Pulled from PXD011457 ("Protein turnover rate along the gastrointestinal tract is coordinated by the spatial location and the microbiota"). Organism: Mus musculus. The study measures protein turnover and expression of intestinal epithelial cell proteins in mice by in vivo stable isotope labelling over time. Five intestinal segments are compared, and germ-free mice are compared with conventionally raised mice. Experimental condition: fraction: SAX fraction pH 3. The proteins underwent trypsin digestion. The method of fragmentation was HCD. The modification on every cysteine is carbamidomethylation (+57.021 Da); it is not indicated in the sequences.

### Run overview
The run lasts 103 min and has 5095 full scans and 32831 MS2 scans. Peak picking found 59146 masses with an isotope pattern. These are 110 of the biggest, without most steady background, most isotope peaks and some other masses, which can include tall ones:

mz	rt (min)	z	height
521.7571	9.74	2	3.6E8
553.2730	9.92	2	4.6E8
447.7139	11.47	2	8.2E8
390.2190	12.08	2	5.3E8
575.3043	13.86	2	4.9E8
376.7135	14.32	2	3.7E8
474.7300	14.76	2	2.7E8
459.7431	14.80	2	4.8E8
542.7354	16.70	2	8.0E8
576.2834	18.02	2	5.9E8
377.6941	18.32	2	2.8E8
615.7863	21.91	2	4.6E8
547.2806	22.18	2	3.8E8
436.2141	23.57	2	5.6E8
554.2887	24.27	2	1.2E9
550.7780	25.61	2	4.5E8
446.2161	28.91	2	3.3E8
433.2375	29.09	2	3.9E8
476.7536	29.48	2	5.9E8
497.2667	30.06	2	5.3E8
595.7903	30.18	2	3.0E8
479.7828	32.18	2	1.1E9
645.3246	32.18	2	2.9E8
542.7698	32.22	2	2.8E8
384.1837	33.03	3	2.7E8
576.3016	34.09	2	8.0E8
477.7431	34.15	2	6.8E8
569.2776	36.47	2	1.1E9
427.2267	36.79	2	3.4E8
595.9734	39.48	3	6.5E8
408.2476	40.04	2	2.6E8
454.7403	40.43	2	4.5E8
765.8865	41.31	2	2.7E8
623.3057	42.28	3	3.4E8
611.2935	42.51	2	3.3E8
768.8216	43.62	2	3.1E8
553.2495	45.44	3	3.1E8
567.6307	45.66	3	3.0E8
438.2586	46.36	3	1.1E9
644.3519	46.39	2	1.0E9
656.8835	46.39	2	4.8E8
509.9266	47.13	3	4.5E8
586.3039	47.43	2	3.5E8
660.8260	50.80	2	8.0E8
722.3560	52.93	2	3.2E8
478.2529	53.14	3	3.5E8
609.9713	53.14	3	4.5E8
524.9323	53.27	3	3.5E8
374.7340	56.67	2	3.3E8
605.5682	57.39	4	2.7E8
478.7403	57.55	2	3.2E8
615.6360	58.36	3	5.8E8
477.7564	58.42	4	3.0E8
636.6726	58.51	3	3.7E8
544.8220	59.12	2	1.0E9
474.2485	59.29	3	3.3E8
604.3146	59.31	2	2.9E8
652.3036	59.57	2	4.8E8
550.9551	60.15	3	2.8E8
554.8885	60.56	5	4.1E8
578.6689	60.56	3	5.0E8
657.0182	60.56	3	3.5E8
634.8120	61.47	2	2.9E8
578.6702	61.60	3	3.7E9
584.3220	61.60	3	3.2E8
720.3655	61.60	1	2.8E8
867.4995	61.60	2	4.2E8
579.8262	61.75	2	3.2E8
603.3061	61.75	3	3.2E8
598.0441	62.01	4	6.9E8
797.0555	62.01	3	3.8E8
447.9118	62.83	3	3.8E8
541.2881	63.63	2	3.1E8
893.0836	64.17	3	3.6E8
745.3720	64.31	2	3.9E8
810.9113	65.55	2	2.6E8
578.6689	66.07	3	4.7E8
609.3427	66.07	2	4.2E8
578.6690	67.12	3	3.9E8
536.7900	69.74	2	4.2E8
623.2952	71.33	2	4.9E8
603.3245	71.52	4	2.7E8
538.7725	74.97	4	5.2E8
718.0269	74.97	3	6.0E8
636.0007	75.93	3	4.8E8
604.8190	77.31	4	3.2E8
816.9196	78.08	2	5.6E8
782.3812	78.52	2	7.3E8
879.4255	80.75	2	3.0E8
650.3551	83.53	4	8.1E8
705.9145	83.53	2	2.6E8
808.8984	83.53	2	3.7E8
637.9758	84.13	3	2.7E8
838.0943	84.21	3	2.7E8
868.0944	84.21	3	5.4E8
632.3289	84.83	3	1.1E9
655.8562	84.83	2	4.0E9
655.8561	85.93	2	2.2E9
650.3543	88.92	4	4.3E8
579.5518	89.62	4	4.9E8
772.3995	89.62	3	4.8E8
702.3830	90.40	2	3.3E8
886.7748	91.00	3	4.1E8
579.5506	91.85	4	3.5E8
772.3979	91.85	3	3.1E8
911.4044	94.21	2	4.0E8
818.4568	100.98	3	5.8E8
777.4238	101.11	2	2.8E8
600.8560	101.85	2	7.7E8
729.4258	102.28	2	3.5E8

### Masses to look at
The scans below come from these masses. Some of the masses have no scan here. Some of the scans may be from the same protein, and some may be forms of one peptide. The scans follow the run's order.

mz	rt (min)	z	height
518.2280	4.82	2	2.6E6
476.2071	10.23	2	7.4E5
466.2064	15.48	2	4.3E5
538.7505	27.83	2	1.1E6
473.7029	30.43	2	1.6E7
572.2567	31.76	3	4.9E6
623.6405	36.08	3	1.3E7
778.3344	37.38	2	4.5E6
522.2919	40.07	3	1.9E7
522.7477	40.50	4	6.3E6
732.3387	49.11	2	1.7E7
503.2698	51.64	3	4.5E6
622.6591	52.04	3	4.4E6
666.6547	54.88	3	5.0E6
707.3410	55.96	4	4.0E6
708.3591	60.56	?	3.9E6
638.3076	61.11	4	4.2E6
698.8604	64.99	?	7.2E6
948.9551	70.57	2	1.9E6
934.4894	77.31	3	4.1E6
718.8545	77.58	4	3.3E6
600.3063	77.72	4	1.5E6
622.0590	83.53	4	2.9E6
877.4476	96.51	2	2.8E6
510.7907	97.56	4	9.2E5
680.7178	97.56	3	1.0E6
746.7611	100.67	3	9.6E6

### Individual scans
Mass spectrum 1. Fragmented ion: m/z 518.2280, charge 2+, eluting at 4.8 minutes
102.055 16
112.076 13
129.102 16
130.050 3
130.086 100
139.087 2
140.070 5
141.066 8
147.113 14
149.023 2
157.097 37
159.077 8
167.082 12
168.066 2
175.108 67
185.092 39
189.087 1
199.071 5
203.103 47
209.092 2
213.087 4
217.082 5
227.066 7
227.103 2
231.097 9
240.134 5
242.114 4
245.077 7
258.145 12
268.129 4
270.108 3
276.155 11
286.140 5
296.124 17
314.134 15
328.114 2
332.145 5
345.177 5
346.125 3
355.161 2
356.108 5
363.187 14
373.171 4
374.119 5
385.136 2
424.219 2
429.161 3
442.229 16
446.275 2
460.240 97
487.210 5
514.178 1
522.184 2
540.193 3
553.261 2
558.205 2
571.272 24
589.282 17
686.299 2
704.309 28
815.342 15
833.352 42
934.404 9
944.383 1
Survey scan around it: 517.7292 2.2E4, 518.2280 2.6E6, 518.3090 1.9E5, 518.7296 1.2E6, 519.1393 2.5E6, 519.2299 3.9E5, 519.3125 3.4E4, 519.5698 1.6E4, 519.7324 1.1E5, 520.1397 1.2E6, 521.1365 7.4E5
Assignments: immonium E (102.055) | y1-H2O (129.102) | y1-NH3 (130.086) | y1 (147.113) | a2 (175.108) | b2-H2O (185.092) | internal SE-CO (189.087) | internal SE-H2O (199.071) | b2 (203.103) | internal EP-H2O (209.092) | internal TE-H2O (213.087) | internal SE (217.082) | internal ED-H2O (227.066) | internal EP (227.103) | internal TE (231.097) | internal ED (245.077) | y2-H2O (258.145) | y2 (276.155) | y5-H2O++ (286.140) | b3-H2O (314.134) | internal TED-H2O (328.114) | b3 (332.145) | y3-H2O (345.177) | internal TED (346.125) | internal EDE-H2O (356.108) | y3 (363.187) | internal EDE (374.119) | b4-H2O (429.161) | y4-H2O (442.229) | y4 (460.240) | b5-H2O (558.205) | y5-H2O (571.272) | y5 (589.282) | y6-H2O (686.299) | y6 (704.309) | y7-H2O (815.342) | y7 (833.352) | y8 (934.404)
Best match: TTEDEPSEK - 0.99

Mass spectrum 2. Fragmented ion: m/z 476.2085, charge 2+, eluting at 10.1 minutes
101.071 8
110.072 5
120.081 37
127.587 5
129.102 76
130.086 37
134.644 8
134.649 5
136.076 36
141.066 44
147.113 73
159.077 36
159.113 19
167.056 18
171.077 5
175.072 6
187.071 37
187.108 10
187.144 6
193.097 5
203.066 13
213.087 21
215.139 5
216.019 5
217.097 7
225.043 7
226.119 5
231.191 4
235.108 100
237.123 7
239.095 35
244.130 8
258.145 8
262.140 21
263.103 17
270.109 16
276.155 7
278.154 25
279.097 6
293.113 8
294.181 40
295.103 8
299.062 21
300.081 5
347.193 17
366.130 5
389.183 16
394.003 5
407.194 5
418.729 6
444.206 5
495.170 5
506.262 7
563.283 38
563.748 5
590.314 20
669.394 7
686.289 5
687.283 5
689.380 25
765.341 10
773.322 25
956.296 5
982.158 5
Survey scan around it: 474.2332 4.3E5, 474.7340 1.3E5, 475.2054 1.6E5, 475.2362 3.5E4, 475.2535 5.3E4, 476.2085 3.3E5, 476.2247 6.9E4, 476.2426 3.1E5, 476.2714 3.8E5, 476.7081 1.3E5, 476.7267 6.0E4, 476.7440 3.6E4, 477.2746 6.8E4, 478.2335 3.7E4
Assignments: immonium F (120.081) | y1-H2O (129.102) | y1-NH3 (130.086) | y1 (147.113) | a2 (159.077) | b2 (187.071) | internal DGP (270.109) | y2 (294.181) | y4 (506.262) | y5 (563.283) | y7 (765.341)
Best match: ADSDGPDFK - 0.98

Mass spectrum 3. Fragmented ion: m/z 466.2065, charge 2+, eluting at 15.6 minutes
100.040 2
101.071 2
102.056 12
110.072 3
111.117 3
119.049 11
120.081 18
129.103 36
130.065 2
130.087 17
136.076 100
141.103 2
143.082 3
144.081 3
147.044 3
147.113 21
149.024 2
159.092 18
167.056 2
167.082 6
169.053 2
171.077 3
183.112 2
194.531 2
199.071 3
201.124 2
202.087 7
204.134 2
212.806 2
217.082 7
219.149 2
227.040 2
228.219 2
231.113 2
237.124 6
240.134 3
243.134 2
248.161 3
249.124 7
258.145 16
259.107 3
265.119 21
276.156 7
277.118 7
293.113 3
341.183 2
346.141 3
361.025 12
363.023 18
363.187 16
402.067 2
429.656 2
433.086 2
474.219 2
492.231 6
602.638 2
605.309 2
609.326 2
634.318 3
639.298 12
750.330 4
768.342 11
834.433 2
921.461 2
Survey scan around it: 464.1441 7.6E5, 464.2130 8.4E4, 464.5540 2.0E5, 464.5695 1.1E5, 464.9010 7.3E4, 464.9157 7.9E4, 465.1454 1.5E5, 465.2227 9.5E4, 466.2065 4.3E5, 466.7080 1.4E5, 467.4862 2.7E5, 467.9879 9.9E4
Assignments: immonium E (102.056) | immonium F (120.081) | y1-H2O (129.103) | y1-NH3 (130.087) | immonium Y (136.076) | y1 (147.113) | internal ES-H2O (199.071) | internal ES (217.082) | internal EF-CO (249.124) | y2-H2O (258.145) | internal EF-H2O (259.107) | a2 (265.119) | y2 (276.156) | internal EF (277.118) | b2 (293.113) | y3 (363.187) | y4-H2O (474.219) | y4 (492.231) | y5 (639.298) | y6-H2O (750.330) | y6 (768.342)
Best match: YEFESEK - 0.99

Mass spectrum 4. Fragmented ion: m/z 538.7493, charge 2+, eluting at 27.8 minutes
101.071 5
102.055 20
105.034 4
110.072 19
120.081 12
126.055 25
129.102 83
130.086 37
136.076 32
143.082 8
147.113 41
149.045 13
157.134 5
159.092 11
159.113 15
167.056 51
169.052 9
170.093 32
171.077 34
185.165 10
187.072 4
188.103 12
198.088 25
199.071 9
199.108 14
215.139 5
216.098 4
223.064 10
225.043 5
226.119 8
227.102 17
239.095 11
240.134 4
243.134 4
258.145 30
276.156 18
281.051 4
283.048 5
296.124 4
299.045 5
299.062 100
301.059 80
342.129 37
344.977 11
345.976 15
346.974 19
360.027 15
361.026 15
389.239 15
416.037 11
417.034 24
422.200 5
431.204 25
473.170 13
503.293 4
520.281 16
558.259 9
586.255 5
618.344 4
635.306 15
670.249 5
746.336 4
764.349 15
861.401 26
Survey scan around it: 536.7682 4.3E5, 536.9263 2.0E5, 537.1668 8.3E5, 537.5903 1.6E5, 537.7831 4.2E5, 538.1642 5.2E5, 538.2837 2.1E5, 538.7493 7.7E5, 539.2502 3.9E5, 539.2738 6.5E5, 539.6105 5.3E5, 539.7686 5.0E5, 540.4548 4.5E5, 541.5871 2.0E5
Assignments: a1 (101.071) | immonium E (102.055) | y1-H2O (129.102) | y1-NH3 (130.086) | y1 (147.113) | a2 (188.103) | b2-H2O (198.088) | b2-NH3 (199.071) | b2 (216.098) | y2-H2O (258.145) | y2 (276.156) | b3-NH3 (296.124) | internal PED (342.129) | y3 (389.239) | y7-H2O++ (422.200) | y7++ (431.204) | internal PEDM (473.170) | y4 (520.281) | internal PEDML (586.255) | y5 (635.306) | b6-H2O (670.249) | y6-H2O (746.336) | y6 (764.349) | y7 (861.401)
Best match: QSPEDMLEK - 0.99

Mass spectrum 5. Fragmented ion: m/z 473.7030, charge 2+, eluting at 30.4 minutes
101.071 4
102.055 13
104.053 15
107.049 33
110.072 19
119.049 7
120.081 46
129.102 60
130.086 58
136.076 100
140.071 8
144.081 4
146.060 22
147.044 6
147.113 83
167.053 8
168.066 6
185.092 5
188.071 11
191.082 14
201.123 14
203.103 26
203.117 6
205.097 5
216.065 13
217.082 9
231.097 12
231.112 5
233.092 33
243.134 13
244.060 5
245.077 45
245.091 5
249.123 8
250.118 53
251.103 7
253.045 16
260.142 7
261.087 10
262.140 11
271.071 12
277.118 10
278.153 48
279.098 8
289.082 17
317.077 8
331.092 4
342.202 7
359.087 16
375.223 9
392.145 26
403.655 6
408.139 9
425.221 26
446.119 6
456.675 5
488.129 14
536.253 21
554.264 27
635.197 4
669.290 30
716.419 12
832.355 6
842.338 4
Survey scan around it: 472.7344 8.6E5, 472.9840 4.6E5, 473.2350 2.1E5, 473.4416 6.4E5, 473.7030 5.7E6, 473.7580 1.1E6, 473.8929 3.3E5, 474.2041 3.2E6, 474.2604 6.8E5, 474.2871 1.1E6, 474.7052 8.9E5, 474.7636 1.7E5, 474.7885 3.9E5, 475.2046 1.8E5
Assignments: immonium E (102.055) | immonium M (104.053) | immonium F (120.081) | y1-H2O (129.102) | y1-NH3 (130.086) | immonium Y (136.076) | y1 (147.113) | internal DE-CO (217.082) | internal DE (245.077) | internal EF-CO (249.123) | a2 (250.118) | internal YD-CO (251.103) | y2-H2O (260.142) | b2-NH3 (261.087) | internal EF (277.118) | y2 (278.153) | internal YD (279.098) | internal DEF (392.145) | internal YDE (408.139) | y3 (425.221) | y4-H2O (536.253) | y4 (554.264) | y5 (669.290) | y6 (832.355)
Best match: NYDEFMK - 0.99

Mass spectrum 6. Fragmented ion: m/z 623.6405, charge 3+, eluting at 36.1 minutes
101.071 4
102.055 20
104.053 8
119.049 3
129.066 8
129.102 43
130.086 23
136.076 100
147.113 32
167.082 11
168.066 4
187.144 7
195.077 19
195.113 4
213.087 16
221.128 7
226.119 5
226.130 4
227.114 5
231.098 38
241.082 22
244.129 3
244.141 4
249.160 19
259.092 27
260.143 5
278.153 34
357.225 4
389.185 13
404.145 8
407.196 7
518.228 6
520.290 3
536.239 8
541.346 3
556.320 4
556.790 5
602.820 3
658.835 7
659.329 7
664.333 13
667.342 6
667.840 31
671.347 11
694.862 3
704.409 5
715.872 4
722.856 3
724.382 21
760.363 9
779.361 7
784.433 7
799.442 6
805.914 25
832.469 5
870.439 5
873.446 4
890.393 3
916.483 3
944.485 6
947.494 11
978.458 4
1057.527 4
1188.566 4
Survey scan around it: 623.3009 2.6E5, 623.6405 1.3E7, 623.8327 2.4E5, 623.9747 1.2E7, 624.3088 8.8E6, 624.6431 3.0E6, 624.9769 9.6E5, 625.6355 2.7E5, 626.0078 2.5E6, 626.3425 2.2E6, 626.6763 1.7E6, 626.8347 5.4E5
Assignments: immonium Q (101.071) | a1 (102.055) | immonium M (104.053) | y1-H2O (129.102) | y1-NH3 (130.086) | immonium Y (136.076) | y1 (147.113) | internal SR-H2O (226.130) | a2 (231.098) | b2-H2O (241.082) | internal DK (244.129) | internal SR (244.141) | b2 (259.092) | y2-H2O (260.143) | y2 (278.153) | internal ISR (357.225) | y3-H2O (389.185) | b3-H2O (404.145) | y3 (407.196) | y4-H2O (518.228) | internal YISR (520.290) | y4 (536.239) | y11-NH3++ (659.329) | y5 (664.333) | b11++ (667.342) | y11++ (667.840) | y12-NH3++ (715.872) | b12-H2O++ (722.856) | y12++ (724.382) | b6-H2O (760.363) | y6 (779.361) | y13++ (805.914) | y14++ (870.439) | b7-H2O (873.446) | y7-NH3 (890.393) | b8-H2O (944.485) | y8 (978.458)
Best match: EEYISRLAQDKEEMK - 0.99

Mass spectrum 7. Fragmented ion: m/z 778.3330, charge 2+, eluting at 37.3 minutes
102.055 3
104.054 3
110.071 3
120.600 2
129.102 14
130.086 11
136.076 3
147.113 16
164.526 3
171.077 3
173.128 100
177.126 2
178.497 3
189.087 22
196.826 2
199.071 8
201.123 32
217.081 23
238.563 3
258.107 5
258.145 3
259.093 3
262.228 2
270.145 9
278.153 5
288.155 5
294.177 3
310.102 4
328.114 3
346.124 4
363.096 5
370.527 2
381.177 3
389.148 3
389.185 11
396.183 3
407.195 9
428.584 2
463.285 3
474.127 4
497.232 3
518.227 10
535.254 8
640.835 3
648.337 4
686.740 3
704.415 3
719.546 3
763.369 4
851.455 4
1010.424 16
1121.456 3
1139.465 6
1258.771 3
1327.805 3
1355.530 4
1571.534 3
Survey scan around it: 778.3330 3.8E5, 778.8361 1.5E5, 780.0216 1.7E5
Assignments: immonium E (102.055) | immonium M (104.054) | y1-H2O (129.102) | y1-NH3 (130.086) | y1 (147.113) | a2 (173.128) | internal SE-CO (189.087) | internal SE-H2O (199.071) | b2 (201.123) | internal SE (217.081) | internal QE (258.107) | internal EE (259.093) | b3-H2O (270.145) | y2 (278.153) | b3 (288.155) | internal SEE-H2O (328.114) | internal SEE (346.124) | internal SCD (363.096) | internal CDL (389.148) | y3-H2O (389.185) | y3 (407.195) | y4-NH3 (518.227) | y4 (535.254) | y5 (648.337) | y6 (763.369) | y8 (1010.424) | y9-H2O (1121.456) | y9 (1139.465)
Best match: SLSEESCDLQEMK - 0.99

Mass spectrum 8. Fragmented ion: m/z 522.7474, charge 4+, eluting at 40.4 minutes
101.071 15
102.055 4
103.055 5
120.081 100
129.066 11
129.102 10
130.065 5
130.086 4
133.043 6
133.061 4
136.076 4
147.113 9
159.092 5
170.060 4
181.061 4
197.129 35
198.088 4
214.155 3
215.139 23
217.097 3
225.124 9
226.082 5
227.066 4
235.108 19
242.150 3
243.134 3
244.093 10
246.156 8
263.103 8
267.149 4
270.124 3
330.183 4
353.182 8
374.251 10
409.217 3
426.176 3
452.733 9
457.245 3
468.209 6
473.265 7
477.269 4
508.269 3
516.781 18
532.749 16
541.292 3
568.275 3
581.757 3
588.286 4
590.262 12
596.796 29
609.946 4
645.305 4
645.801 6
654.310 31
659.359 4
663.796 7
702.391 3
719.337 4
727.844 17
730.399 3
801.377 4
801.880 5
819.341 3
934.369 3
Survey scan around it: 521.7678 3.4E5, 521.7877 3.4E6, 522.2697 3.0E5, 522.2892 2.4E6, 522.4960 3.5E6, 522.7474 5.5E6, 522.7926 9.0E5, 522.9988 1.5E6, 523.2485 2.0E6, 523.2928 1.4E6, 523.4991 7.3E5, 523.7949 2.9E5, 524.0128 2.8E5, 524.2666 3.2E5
Assignments: immonium Q (101.071) | a1 (102.055) | immonium F (120.081) | y1-H2O (129.102) | y1-NH3 (130.086) | immonium C(cam) (133.043) | y1 (147.113) | internal IQ-CO (214.155) | a2 (215.139) | b2-H2O (225.124) | internal DF-CO (235.108) | internal IQ (242.150) | b2 (243.134) | internal QD (244.093) | internal DF (263.103) | b3-H2O (353.182) | y3 (374.251) | b4-H2O (468.209) | y8++ (473.265) | y9-NH3++ (508.269) | y9++ (516.781) | y10-NH3++ (588.286) | y10++ (596.796) | y11-H2O++ (645.305) | y11-NH3++ (645.801) | y11++ (654.310) | y6 (702.391) | y12-NH3++ (719.337) | y12++ (727.844) | y13++ (801.377) | y13++ iso1 (801.880)
Best match: EIQDFFDCSSRAQEARK at M+1 - 0.99

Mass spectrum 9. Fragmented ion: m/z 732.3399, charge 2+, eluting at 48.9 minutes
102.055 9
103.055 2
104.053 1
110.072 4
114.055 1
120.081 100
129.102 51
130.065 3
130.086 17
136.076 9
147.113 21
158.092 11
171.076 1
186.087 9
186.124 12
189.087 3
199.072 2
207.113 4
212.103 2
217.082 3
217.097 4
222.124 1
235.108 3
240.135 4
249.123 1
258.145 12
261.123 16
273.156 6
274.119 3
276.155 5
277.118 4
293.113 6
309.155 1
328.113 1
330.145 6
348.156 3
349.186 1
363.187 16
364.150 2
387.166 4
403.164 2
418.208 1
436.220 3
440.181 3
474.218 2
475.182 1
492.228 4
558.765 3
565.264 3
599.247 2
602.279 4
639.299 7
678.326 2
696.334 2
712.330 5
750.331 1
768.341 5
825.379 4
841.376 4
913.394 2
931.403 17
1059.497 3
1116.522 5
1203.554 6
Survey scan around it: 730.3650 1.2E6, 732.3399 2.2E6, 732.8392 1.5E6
Compared with scan 3, this peptide measures about 532.27 Da heavier. Shared peaks include that scan's y1, y2, y3, y4, y5 and y6. Moved by the same mass: that scan's b2 to 825.379 (b7 here).
Assignments: immonium E (102.055) | b1 (114.055) | immonium F (120.081) | y1-H2O (129.102) | y1-NH3 (130.086) | immonium Y (136.076) | y1 (147.113) | internal GK (186.124) | internal ES-CO (189.087) | internal ES-H2O (199.072) | internal FS-CO (207.113) | internal ES (217.082) | internal FS-H2O (217.097) | internal FS (235.108) | internal EF-CO (249.123) | y2-H2O (258.145) | b2 (261.123) | internal SGK (273.156) | y2 (276.155) | internal EF (277.118) | internal YE (293.113) | b3-H2O (330.145) | b3 (348.156) | internal GKY (349.186) | y3 (363.187) | internal FES (364.150) | b4-H2O (387.166) | internal SGKY (436.220) | internal YEF (440.181) | y4-H2O (474.218) | y4 (492.228) | y9++ (558.765) | y10++ (602.279) | y5 (639.299) | b6-H2O (678.326) | b6 (696.334) | y6-H2O (750.331) | y6 (768.341) | b7 (825.379) | y7-H2O (913.394) | y7 (931.403) | y8 (1059.497) | y9 (1116.522) | y10 (1203.554)
Best match: [Acetyl]-AFSGKYEFESEK - 0.99

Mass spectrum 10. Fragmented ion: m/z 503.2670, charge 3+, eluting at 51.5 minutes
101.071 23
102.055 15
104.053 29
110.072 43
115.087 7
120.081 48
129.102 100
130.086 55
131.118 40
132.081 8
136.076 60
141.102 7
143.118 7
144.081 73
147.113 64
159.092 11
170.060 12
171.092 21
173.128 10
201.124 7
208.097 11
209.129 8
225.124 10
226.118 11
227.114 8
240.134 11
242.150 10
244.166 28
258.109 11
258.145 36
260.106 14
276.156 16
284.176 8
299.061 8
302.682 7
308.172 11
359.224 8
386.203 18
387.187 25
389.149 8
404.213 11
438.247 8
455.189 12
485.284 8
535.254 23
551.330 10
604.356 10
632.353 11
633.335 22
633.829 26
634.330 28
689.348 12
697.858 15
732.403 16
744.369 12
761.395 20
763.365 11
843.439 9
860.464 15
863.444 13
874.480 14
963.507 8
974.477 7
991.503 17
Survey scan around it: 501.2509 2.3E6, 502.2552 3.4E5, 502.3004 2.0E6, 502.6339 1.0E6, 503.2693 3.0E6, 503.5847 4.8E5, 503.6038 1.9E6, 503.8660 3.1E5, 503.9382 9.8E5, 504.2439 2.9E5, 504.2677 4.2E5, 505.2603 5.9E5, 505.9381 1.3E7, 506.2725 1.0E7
Assignments: immonium Q (101.071) | immonium E (102.055) | immonium M (104.053) | immonium F (120.081) | y1-H2O (129.102) | y1-NH3 (130.086) | y1 (147.113) | b2-NH3 (225.124) | b2 (242.150) | y2-H2O (258.145) | y2 (276.156) | y3-H2O (386.203) | y3-NH3 (387.187) | internal MQE (389.149) | y3 (404.213) | b4 (485.284) | y4 (535.254) | a5 (604.356) | b5 (632.353) | y10++ (633.829) | y5 (634.330) | y11-NH3++ (689.348) | y11++ (697.858) | y6 (763.365) | b7 (874.480)
Best match: LQSRFLEVMQEK - 0.90

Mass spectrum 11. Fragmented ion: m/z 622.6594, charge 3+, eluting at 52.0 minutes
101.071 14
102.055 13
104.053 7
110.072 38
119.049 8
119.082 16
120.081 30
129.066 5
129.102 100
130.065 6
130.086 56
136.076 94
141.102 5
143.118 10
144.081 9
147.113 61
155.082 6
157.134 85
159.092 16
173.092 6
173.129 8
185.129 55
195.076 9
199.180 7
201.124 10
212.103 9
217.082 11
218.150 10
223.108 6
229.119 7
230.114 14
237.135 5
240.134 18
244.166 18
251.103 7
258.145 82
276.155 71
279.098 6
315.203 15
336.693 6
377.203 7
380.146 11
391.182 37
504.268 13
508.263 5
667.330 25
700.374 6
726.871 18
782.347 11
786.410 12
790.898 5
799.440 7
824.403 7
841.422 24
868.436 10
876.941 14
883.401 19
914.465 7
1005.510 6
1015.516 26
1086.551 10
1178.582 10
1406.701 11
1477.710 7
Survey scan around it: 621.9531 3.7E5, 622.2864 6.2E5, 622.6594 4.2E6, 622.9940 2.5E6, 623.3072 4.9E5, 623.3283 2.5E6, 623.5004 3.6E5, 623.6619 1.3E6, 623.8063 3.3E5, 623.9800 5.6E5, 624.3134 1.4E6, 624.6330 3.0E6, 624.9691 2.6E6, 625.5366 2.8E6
Assignments: immonium Q (101.071) | immonium E (102.055) | y1-H2O (129.102) | y1-NH3 (130.086) | immonium Y (136.076) | y1 (147.113) | internal AT-H2O (155.082) | a2 (157.134) | internal AT (173.092) | internal VT-CO (173.129) | b2 (185.129) | internal VT (201.124) | internal TQ-H2O (212.103) | internal TD (217.082) | internal LD (229.119) | internal TQ (230.114) | internal DY-CO (251.103) | y2-H2O (258.145) | y2 (276.155) | internal DY (279.098) | b7-H2O++ (377.203) | internal TDY (380.146) | y3 (391.182) | y4 (504.268) | y5 (667.330) | y12++ (726.871) | y13++ (790.898) | y14++ (841.422) | y15-NH3++ (868.436) | y15++ (876.941) | y7 (883.401)
Best match: LATQSNRLVTDYLDEK - 0.99

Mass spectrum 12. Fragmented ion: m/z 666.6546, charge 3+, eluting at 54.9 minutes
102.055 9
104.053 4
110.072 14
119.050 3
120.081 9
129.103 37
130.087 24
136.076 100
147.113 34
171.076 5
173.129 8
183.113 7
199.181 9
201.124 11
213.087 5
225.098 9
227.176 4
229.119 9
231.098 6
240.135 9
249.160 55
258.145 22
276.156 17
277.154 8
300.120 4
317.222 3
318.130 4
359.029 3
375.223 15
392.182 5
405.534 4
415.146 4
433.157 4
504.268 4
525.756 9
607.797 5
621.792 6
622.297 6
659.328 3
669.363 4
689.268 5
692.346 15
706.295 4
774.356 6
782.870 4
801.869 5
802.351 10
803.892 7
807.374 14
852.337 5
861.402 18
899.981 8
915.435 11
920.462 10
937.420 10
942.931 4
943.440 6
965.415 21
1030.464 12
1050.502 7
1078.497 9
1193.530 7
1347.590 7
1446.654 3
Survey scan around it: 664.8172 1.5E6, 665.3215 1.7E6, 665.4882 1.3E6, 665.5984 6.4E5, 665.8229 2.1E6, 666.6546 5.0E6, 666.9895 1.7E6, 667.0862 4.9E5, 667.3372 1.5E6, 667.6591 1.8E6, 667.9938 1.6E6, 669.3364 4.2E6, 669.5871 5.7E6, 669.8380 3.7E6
Assignments: immonium E (102.055) | immonium M (104.053) | y1-H2O (129.103) | y1-NH3 (130.087) | immonium Y (136.076) | y1 (147.113) | internal IL-CO (199.181) | internal LD-CO (201.124) | internal TE-H2O (213.087) | internal IL (227.176) | internal LD (229.119) | internal TE (231.098) | a2 (249.160) | y2-H2O (258.145) | y2 (276.156) | b2 (277.154) | internal STE-H2O (300.120) | internal STE (318.130) | y3 (375.223) | b3 (392.182) | internal DSTE (433.157) | y4 (504.268) | y6 (692.346) | y14++ (803.892) | y7 (807.374) | y15++ (861.402) | y8 (920.462) | a8 (937.420) | y16++ (942.931) | y16++ iso1 (943.440) | b8 (965.415) | a9 (1050.502) | b9 (1078.497)
Best match: LYDMDRNGILDSTEVEK - 0.99

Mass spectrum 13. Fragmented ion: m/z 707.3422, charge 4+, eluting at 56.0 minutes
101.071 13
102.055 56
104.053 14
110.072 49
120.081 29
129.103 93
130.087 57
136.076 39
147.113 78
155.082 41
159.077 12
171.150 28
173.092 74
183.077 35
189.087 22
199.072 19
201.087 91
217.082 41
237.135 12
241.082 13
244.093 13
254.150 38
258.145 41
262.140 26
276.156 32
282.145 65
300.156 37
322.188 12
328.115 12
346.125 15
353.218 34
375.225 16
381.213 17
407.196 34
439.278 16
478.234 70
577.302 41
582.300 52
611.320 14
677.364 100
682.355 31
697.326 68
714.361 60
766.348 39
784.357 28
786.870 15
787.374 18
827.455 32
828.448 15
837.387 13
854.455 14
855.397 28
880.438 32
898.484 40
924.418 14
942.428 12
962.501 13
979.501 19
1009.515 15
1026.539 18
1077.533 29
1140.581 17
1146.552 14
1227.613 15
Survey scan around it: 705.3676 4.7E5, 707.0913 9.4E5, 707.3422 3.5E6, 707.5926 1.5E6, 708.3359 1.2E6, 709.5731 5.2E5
Assignments: immonium Q (101.071) | a1 (102.055) | immonium M (104.053) | immonium H (110.072) | y1-H2O (129.103) | y1-NH3 (130.087) | y1 (147.113) | internal SA (159.077) | a2 (173.092) | b2-H2O (183.077) | internal SE-CO (189.087) | internal SE-H2O (199.072) | b2 (201.087) | internal SE (217.082) | internal HV (237.135) | y2-H2O (258.145) | y2 (276.156) | b3-H2O (282.145) | b3 (300.156) | internal ALH (322.188) | internal SEE-H2O (328.115) | internal SEE (346.125) | b4-H2O (381.213) | y3 (407.196) | y4 (478.234) | y5 (577.302) | internal PRNVD (582.300) | internal PRNVDD (697.326) | y6 (714.361) | y14++ (786.870) | y14++ iso1 (787.374) | y8 (898.484) | b9-H2O (962.501) | y9-NH3 (1009.515) | y9 (1026.539) | b10-H2O (1077.533) | y10 (1140.581) | y11 (1227.613)
Best match: EAVVPRNVDDSASEESNQALHVAMEK at M+1 - 0.99

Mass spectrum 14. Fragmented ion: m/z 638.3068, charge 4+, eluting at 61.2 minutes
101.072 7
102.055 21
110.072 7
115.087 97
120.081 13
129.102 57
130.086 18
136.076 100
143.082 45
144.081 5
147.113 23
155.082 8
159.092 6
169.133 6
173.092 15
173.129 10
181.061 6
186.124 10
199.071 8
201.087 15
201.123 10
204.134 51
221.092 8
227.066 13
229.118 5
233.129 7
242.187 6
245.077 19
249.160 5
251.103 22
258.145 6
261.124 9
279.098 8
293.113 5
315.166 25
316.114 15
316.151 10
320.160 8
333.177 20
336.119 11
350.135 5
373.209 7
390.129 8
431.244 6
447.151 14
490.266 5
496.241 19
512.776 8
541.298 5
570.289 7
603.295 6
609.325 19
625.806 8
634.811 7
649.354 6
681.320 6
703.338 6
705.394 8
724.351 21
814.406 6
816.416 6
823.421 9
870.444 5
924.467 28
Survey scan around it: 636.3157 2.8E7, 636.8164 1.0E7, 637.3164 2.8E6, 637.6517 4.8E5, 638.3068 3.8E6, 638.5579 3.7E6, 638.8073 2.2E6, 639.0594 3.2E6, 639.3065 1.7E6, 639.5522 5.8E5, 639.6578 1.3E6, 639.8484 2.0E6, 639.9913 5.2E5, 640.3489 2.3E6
Assignments: no assignments
Best match: no reliable match

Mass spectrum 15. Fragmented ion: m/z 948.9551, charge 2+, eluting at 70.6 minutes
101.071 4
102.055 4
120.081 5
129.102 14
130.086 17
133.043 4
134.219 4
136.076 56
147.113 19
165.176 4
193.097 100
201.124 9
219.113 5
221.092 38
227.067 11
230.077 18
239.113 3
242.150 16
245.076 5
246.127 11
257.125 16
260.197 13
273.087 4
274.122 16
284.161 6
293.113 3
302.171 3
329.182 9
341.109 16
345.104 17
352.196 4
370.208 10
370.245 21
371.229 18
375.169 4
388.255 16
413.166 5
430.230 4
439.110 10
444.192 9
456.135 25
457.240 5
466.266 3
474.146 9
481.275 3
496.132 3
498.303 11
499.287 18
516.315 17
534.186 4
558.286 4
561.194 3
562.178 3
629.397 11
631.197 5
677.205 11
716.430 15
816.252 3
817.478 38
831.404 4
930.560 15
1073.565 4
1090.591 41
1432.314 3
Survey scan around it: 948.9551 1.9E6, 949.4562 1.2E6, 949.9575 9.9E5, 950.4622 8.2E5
Assignments: immonium Q (101.071) | immonium E (102.055) | y1-H2O (129.102) | y1-NH3 (130.086) | immonium C(cam) (133.043) | immonium Y (136.076) | y1 (147.113) | a2 (193.097) | internal SL (201.124) | b2 (221.092) | internal ED-H2O (227.067) | internal DN (230.077) | internal LQ (242.150) | internal ED (245.076) | internal IC-CO (246.127) | internal QQ (257.125) | y2 (260.197) | internal IC (274.122) | internal ITS-H2O (284.161) | internal YE (293.113) | internal ITS (302.171) | internal SLQ (329.182) | internal DND (345.104) | internal LQQ (370.208) | y3-H2O (370.245) | y3-NH3 (371.229) | internal CIT (375.169) | y3 (388.255) | internal TSLQ (430.230) | internal SLQQ (457.240) | internal EDND (474.146) | y4-H2O (498.303) | y4-NH3 (499.287) | y4 (516.315) | b5-H2O (561.194) | b5-NH3 (562.178) | y5 (629.397) | b6-NH3 (677.205) | y6 (716.430) | y7 (817.478) | y8 (930.560) | y9-NH3 (1073.565) | y9 (1090.591)
Best match: GYEDNDICITSLQQIK - 0.99

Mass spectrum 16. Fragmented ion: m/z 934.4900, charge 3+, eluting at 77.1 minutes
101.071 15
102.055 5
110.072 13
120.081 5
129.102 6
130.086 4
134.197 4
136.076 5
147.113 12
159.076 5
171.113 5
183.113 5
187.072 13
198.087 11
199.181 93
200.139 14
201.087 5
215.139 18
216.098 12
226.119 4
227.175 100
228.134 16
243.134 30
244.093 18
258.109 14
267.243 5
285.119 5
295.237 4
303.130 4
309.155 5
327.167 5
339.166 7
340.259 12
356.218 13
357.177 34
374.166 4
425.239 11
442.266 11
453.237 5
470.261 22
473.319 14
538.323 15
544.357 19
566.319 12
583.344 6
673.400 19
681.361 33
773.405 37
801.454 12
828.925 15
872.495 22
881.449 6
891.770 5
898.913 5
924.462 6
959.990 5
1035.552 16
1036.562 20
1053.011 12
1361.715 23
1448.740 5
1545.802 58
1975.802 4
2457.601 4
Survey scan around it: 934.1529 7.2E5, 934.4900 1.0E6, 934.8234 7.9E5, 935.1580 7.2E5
Assignments: immonium Q (101.071) | immonium E (102.055) | y1-H2O (129.102) | y1-NH3 (130.086) | immonium Y (136.076) | y1 (147.113) | internal AS (159.076) | internal LG (171.113) | internal GE (187.072) | internal SQ-H2O (198.087) | a2 (199.181) | internal NL-CO (200.139) | internal EA (201.087) | internal LE-CO (215.139) | internal SQ (216.098) | internal QP (226.119) | b2 (227.175) | internal NL (228.134) | internal LE (243.134) | internal EN (244.093) | internal QE (258.109) | internal SSQ-H2O (285.119) | internal SSQ (303.130) | internal PTQ-H2O (309.155) | internal PTQ (327.167) | internal LEN-H2O (339.166) | b3 (340.259) | internal LLE (356.218) | internal LEN (357.177) | internal ASSQ (374.166) | internal LLEN (470.261) | y4 (473.319) | y5 (544.357) | b5-NH3 (566.319) | b5 (583.344) | y6 (673.400) | y12++ (681.361) | y14++ (773.405) | y7 (801.454) | y15-NH3++ (828.925) | y8 (872.495) | y17++ (924.462) | y18++ (959.990) | y9 (1035.552) | y9 iso1 (1036.562) | y20++ (1053.011) | y12 (1361.715) | y13 (1448.740) | y14 (1545.802)
Best match: ILLENLGEASSQPSPTQYAQEAARVK at M+1 - 0.99

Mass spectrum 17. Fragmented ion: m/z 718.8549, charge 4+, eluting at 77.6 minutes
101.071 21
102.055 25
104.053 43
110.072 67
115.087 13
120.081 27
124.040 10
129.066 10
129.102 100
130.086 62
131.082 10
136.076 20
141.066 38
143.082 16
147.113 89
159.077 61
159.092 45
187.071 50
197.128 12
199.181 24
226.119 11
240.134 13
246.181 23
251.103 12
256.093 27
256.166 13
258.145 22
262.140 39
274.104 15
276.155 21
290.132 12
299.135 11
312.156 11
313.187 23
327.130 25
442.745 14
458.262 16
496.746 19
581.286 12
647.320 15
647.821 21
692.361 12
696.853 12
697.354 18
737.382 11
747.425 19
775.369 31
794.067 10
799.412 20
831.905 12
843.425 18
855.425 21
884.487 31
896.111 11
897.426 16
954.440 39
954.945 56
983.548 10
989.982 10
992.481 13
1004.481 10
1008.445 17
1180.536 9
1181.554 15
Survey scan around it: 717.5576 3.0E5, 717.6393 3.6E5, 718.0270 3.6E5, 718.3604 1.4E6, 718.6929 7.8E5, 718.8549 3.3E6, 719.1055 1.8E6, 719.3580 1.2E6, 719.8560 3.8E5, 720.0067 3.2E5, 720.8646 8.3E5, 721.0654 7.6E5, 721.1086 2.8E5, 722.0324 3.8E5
Assignments: immonium Q (101.071) | immonium E (102.055) | immonium M (104.053) | immonium H (110.072) | y1-H2O (129.102) | y1-NH3 (130.086) | y1 (147.113) | a2 (159.077) | immonium W (159.092) | b2 (187.071) | b3-H2O (256.093) | y2-H2O (258.145) | b3 (274.104) | y2 (276.155) | b4-H2O (327.130) | y7++ (442.745) | y18+++ (737.382) | y6 (747.425) | y19+++ (799.412) | y7 (884.487) | y8 (983.548)
Best match: GESAMWQQRVQQMAEQVHTLKEEK at M+1 - 0.90

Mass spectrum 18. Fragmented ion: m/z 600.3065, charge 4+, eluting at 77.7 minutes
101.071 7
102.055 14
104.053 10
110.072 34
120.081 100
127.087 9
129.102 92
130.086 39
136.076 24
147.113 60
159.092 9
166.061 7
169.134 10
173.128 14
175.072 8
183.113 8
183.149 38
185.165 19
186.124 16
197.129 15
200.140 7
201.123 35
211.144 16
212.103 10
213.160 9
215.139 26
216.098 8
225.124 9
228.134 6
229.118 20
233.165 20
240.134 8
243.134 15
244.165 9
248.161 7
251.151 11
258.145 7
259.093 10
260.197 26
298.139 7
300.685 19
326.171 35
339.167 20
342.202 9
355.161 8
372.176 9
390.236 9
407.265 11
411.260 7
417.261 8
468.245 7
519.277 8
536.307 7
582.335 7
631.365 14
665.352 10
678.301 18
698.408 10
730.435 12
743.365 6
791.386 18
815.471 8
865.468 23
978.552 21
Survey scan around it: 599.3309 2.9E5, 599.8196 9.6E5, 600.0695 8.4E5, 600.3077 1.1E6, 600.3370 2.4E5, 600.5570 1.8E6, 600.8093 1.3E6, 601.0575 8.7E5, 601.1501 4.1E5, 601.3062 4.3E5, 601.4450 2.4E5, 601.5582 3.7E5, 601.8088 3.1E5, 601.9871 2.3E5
Assignments: immonium Q (101.071) | immonium E (102.055) | immonium M (104.053) | immonium F (120.081) | y1-H2O (129.102) | y1-NH3 (130.086) | y1 (147.113) | a2 (233.165) | y2 (260.197) | internal LEE (372.176) | y3-NH3 (390.236) | y3 (407.265) | b3 (417.261) | y4-NH3 (519.277) | y4 (536.307) | y10++ (582.335) | y5 (665.352) | b6 (791.386) | y7 (865.468) | y8 (978.552)
Best match: IFRQMDTNNDGKLSLEEFIK - 0.99

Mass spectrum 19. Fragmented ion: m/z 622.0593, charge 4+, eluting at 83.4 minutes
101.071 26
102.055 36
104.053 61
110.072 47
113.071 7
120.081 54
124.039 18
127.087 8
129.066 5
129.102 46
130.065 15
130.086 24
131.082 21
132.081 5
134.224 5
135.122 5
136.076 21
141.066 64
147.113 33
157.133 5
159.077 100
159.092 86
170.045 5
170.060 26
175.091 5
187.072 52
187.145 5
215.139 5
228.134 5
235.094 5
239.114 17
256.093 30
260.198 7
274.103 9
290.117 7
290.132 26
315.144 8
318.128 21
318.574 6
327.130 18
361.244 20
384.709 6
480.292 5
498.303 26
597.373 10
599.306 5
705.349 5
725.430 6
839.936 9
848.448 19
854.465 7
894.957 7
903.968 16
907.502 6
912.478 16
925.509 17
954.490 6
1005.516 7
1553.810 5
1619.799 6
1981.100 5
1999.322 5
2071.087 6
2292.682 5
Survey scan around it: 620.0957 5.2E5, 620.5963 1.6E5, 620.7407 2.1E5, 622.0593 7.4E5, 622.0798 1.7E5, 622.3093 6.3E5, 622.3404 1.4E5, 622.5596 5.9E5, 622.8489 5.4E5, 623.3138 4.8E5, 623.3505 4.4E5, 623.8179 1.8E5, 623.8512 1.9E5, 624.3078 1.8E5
Assignments: immonium Q (101.071) | immonium E (102.055) | immonium M (104.053) | immonium H (110.072) | y1-H2O (129.102) | y1-NH3 (130.086) | y1 (147.113) | a2 (159.077) | immonium W (159.092) | b2 (187.072) | internal TL-CO (187.145) | internal TL (215.139) | internal VQ (228.134) | internal HT (239.114) | b3-H2O (256.093) | y2 (260.198) | b3 (274.103) | internal SAM (290.117) | internal MW-CO (290.132) | internal WQ (315.144) | internal MW (318.128) | b4-H2O (327.130) | y3 (361.244) | y4-H2O (480.292) | y4 (498.303) | y5 (597.373) | internal WQQR (599.306) | y6 (725.430) | y14-NH3++ (839.936) | y14++ (848.448) | y7 (854.465) | y15-NH3++ (903.968) | y8-H2O (907.502) | y15++ (912.478) | y8 (925.509) | y16++ (1005.516)
Best match: GESAMWQQRVQQMAEQVHTLK - 0.99

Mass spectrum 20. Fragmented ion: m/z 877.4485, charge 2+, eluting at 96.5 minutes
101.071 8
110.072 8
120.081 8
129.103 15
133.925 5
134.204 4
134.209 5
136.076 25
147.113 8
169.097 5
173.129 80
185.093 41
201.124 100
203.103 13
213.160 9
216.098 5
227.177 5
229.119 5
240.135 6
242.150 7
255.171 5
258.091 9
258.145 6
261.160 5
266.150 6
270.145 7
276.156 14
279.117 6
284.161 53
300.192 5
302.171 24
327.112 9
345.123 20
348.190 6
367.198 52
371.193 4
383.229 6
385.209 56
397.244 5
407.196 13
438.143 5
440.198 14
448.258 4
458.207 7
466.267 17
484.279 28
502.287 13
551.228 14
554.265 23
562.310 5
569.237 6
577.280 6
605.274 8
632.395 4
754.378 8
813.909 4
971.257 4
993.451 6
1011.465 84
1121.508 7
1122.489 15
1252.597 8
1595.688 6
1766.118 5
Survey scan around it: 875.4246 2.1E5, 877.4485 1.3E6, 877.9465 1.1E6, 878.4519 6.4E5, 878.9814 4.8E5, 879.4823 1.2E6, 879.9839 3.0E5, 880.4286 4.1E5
Assignments: immonium Q (101.071) | immonium F (120.081) | y1-H2O (129.103) | y1 (147.113) | a2 (173.129) | internal TT-H2O (185.093) | b2 (201.124) | internal TT (203.103) | internal VL (213.160) | internal LQ (242.150) | internal PC (258.091) | y2-H2O (258.145) | internal LF (261.160) | y2 (276.156) | internal FM (279.117) | b3-H2O (284.161) | b3 (302.171) | internal PCS-H2O (327.112) | internal PCS (345.123) | internal SLF (348.190) | b4-H2O (385.209) | y3 (407.196) | internal PCSL (458.207) | b5-H2O (484.279) | b5 (502.287) | y4 (554.265) | internal PCSLF (605.274) | y6 (754.378) | y8-H2O (993.451) | y8 (1011.465) | y9-H2O (1121.508) | y9-NH3 (1122.489) | y10 (1252.597)
Best match: SITTVLQPCSLFMEK - 0.99

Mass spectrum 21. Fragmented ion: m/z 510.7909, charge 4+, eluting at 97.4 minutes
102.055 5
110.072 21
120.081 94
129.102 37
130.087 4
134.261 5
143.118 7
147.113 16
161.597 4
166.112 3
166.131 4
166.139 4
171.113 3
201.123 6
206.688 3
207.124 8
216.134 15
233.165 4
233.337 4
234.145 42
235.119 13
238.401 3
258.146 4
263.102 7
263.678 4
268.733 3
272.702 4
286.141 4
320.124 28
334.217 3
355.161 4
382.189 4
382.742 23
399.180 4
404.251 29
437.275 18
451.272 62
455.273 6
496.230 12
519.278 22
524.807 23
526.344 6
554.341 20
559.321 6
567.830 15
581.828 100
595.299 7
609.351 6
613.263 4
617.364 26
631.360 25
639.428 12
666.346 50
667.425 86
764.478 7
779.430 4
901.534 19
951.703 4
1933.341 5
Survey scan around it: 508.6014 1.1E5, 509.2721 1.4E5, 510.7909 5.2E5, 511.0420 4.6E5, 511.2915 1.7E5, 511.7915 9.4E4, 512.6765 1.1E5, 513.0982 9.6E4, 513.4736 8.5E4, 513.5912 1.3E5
Assignments: immonium H (110.072) | immonium F (120.081) | y1-H2O (129.102) | y1-NH3 (130.087) | a2 (143.118) | y1 (147.113) | b2 (171.113) | internal LS (201.123) | internal PH-CO (207.124) | y2-H2O (216.134) | y2 (234.145) | internal PH (235.119) | internal GLS (258.146) | internal FD (263.102) | internal DGL (286.141) | internal FDG (320.124) | b7++ (334.217) | internal PHF (382.189) | b8++ (382.742) | internal HFN (399.180) | y4 (404.251) | b9++ (451.272) | b5 (455.273) | internal PHFN (496.230) | y5 (519.278) | b10++ (524.807) | a6 (526.344) | b6 (554.341) | b11++ (581.828) | internal PHFNV (595.299) | b12++ (631.360) | a7 (639.428) | y6 (666.346) | b7 (667.425) | b8 (764.478) | y7 (779.430) | b9 (901.534)
Best match: VARGAVLPHFNVLFDGLSK - 0.99

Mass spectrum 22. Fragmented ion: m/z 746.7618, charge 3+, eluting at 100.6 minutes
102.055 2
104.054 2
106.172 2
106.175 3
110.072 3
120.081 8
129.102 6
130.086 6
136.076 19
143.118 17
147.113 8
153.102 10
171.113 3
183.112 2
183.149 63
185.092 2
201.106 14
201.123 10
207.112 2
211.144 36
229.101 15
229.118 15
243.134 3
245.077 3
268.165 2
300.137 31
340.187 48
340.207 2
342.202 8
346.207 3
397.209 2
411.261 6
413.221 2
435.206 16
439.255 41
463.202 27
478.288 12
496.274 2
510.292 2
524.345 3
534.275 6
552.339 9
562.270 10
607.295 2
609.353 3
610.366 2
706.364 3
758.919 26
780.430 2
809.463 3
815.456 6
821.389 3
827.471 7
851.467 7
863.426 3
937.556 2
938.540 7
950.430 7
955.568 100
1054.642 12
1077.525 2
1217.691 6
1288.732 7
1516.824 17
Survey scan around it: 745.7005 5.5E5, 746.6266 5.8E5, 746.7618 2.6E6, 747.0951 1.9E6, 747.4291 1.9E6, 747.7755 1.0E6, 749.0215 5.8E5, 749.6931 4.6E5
Assignments: immonium E (102.055) | immonium M (104.054) | y1-H2O (129.102) | y1-NH3 (130.086) | immonium Y (136.076) | a2 (143.118) | y1 (147.113) | b2-H2O (153.102) | b2 (171.113) | b3 (268.165) | internal PMA (300.137) | internal PIE (340.187) | internal IEV (342.202) | y3 (346.207) | internal IPMA (413.221) | internal PIEV (439.255) | internal PMAY (463.202) | y9++ (478.288) | b5 (510.292) | internal PIEVI (552.339) | internal PMAYV (562.270) | b6 (609.353) | internal PVSRAV (610.366) | y14++ (758.919) | y15++ (815.456) | y9-H2O (937.556) | y9-NH3 (938.540) | y9 (955.568) | y10 (1054.642) | y11 (1217.691) | y12 (1288.732) | y14 (1516.824)
Best match: GIPIEVIPMAYVPVSRAVAQK - 0.99

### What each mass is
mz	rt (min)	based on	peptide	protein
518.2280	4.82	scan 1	TTEDEPSEK	Fbp2
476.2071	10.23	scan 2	ADSDGPDFK	Vps13c
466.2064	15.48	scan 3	YEFESEK	Fabp6
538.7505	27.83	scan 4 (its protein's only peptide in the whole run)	QSPEDMLEK	B3galt6 (rests on one peptide)
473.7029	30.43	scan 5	NYDEFMK	Fabp6
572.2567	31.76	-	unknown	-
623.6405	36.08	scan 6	EEYISRLAQDKEEMK	Golga2
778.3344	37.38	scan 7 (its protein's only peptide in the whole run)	SLSEESCDLQEMK	Nlrc4 (rests on one peptide)
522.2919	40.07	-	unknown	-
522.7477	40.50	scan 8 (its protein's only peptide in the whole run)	EIQDFFDCSSRAQEARK at M+1	Chchd1 (rests on one peptide)
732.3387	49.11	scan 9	[Acetyl]-AFSGKYEFESEK	Fabp6
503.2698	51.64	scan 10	LQSRFLEVMQEK	Golga2
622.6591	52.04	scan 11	LATQSNRLVTDYLDEK	Tbcd
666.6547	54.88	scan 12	LYDMDRNGILDSTEVEK	Dgka
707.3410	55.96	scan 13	EAVVPRNVDDSASEESNQALHVAMEK at M+1	Golga2
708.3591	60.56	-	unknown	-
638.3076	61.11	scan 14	unknown	-
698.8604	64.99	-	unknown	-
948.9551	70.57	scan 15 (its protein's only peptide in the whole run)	GYEDNDICITSLQQIK	Tmem236 (rests on one peptide)
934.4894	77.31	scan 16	ILLENLGEASSQPSPTQYAQEAARVK at M+1	Vps13c
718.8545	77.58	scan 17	GESAMWQQRVQQMAEQVHTLKEEK at M+1	Golga2
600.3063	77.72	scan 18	IFRQMDTNNDGKLSLEEFIK	Hpcal1
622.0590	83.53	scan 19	GESAMWQQRVQQMAEQVHTLK	Golga2
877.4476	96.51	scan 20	SITTVLQPCSLFMEK	Vps13c
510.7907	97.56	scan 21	VARGAVLPHFNVLFDGLSK	Vac14
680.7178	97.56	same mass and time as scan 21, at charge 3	VARGAVLPHFNVLFDGLSK	Vac14
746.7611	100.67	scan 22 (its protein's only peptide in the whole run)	GIPIEVIPMAYVPVSRAVAQK	Rpia (rests on one peptide)

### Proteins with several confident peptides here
- Scans 2, 16 and 20: 3 peptides of Intermembrane lipid transfer protein VPS13C (Vps13c, Q8BX70). These scans cover residues 1511-1519, 1878-1903 and 2164-2178 of its 3748 residues.
- Scans 3, 5 and 9: 3 peptides of Gastrotropin (Fabp6, P51162). These scans cover residues 2-20 of its 128 residues.
- Scans 6, 10, 13, 17 and 19: 5 peptides of Golgin subfamily A member 2 (Golga2, Q921M4). These scans cover residues 402-425, 779-816 and 862-876 of its 999 residues.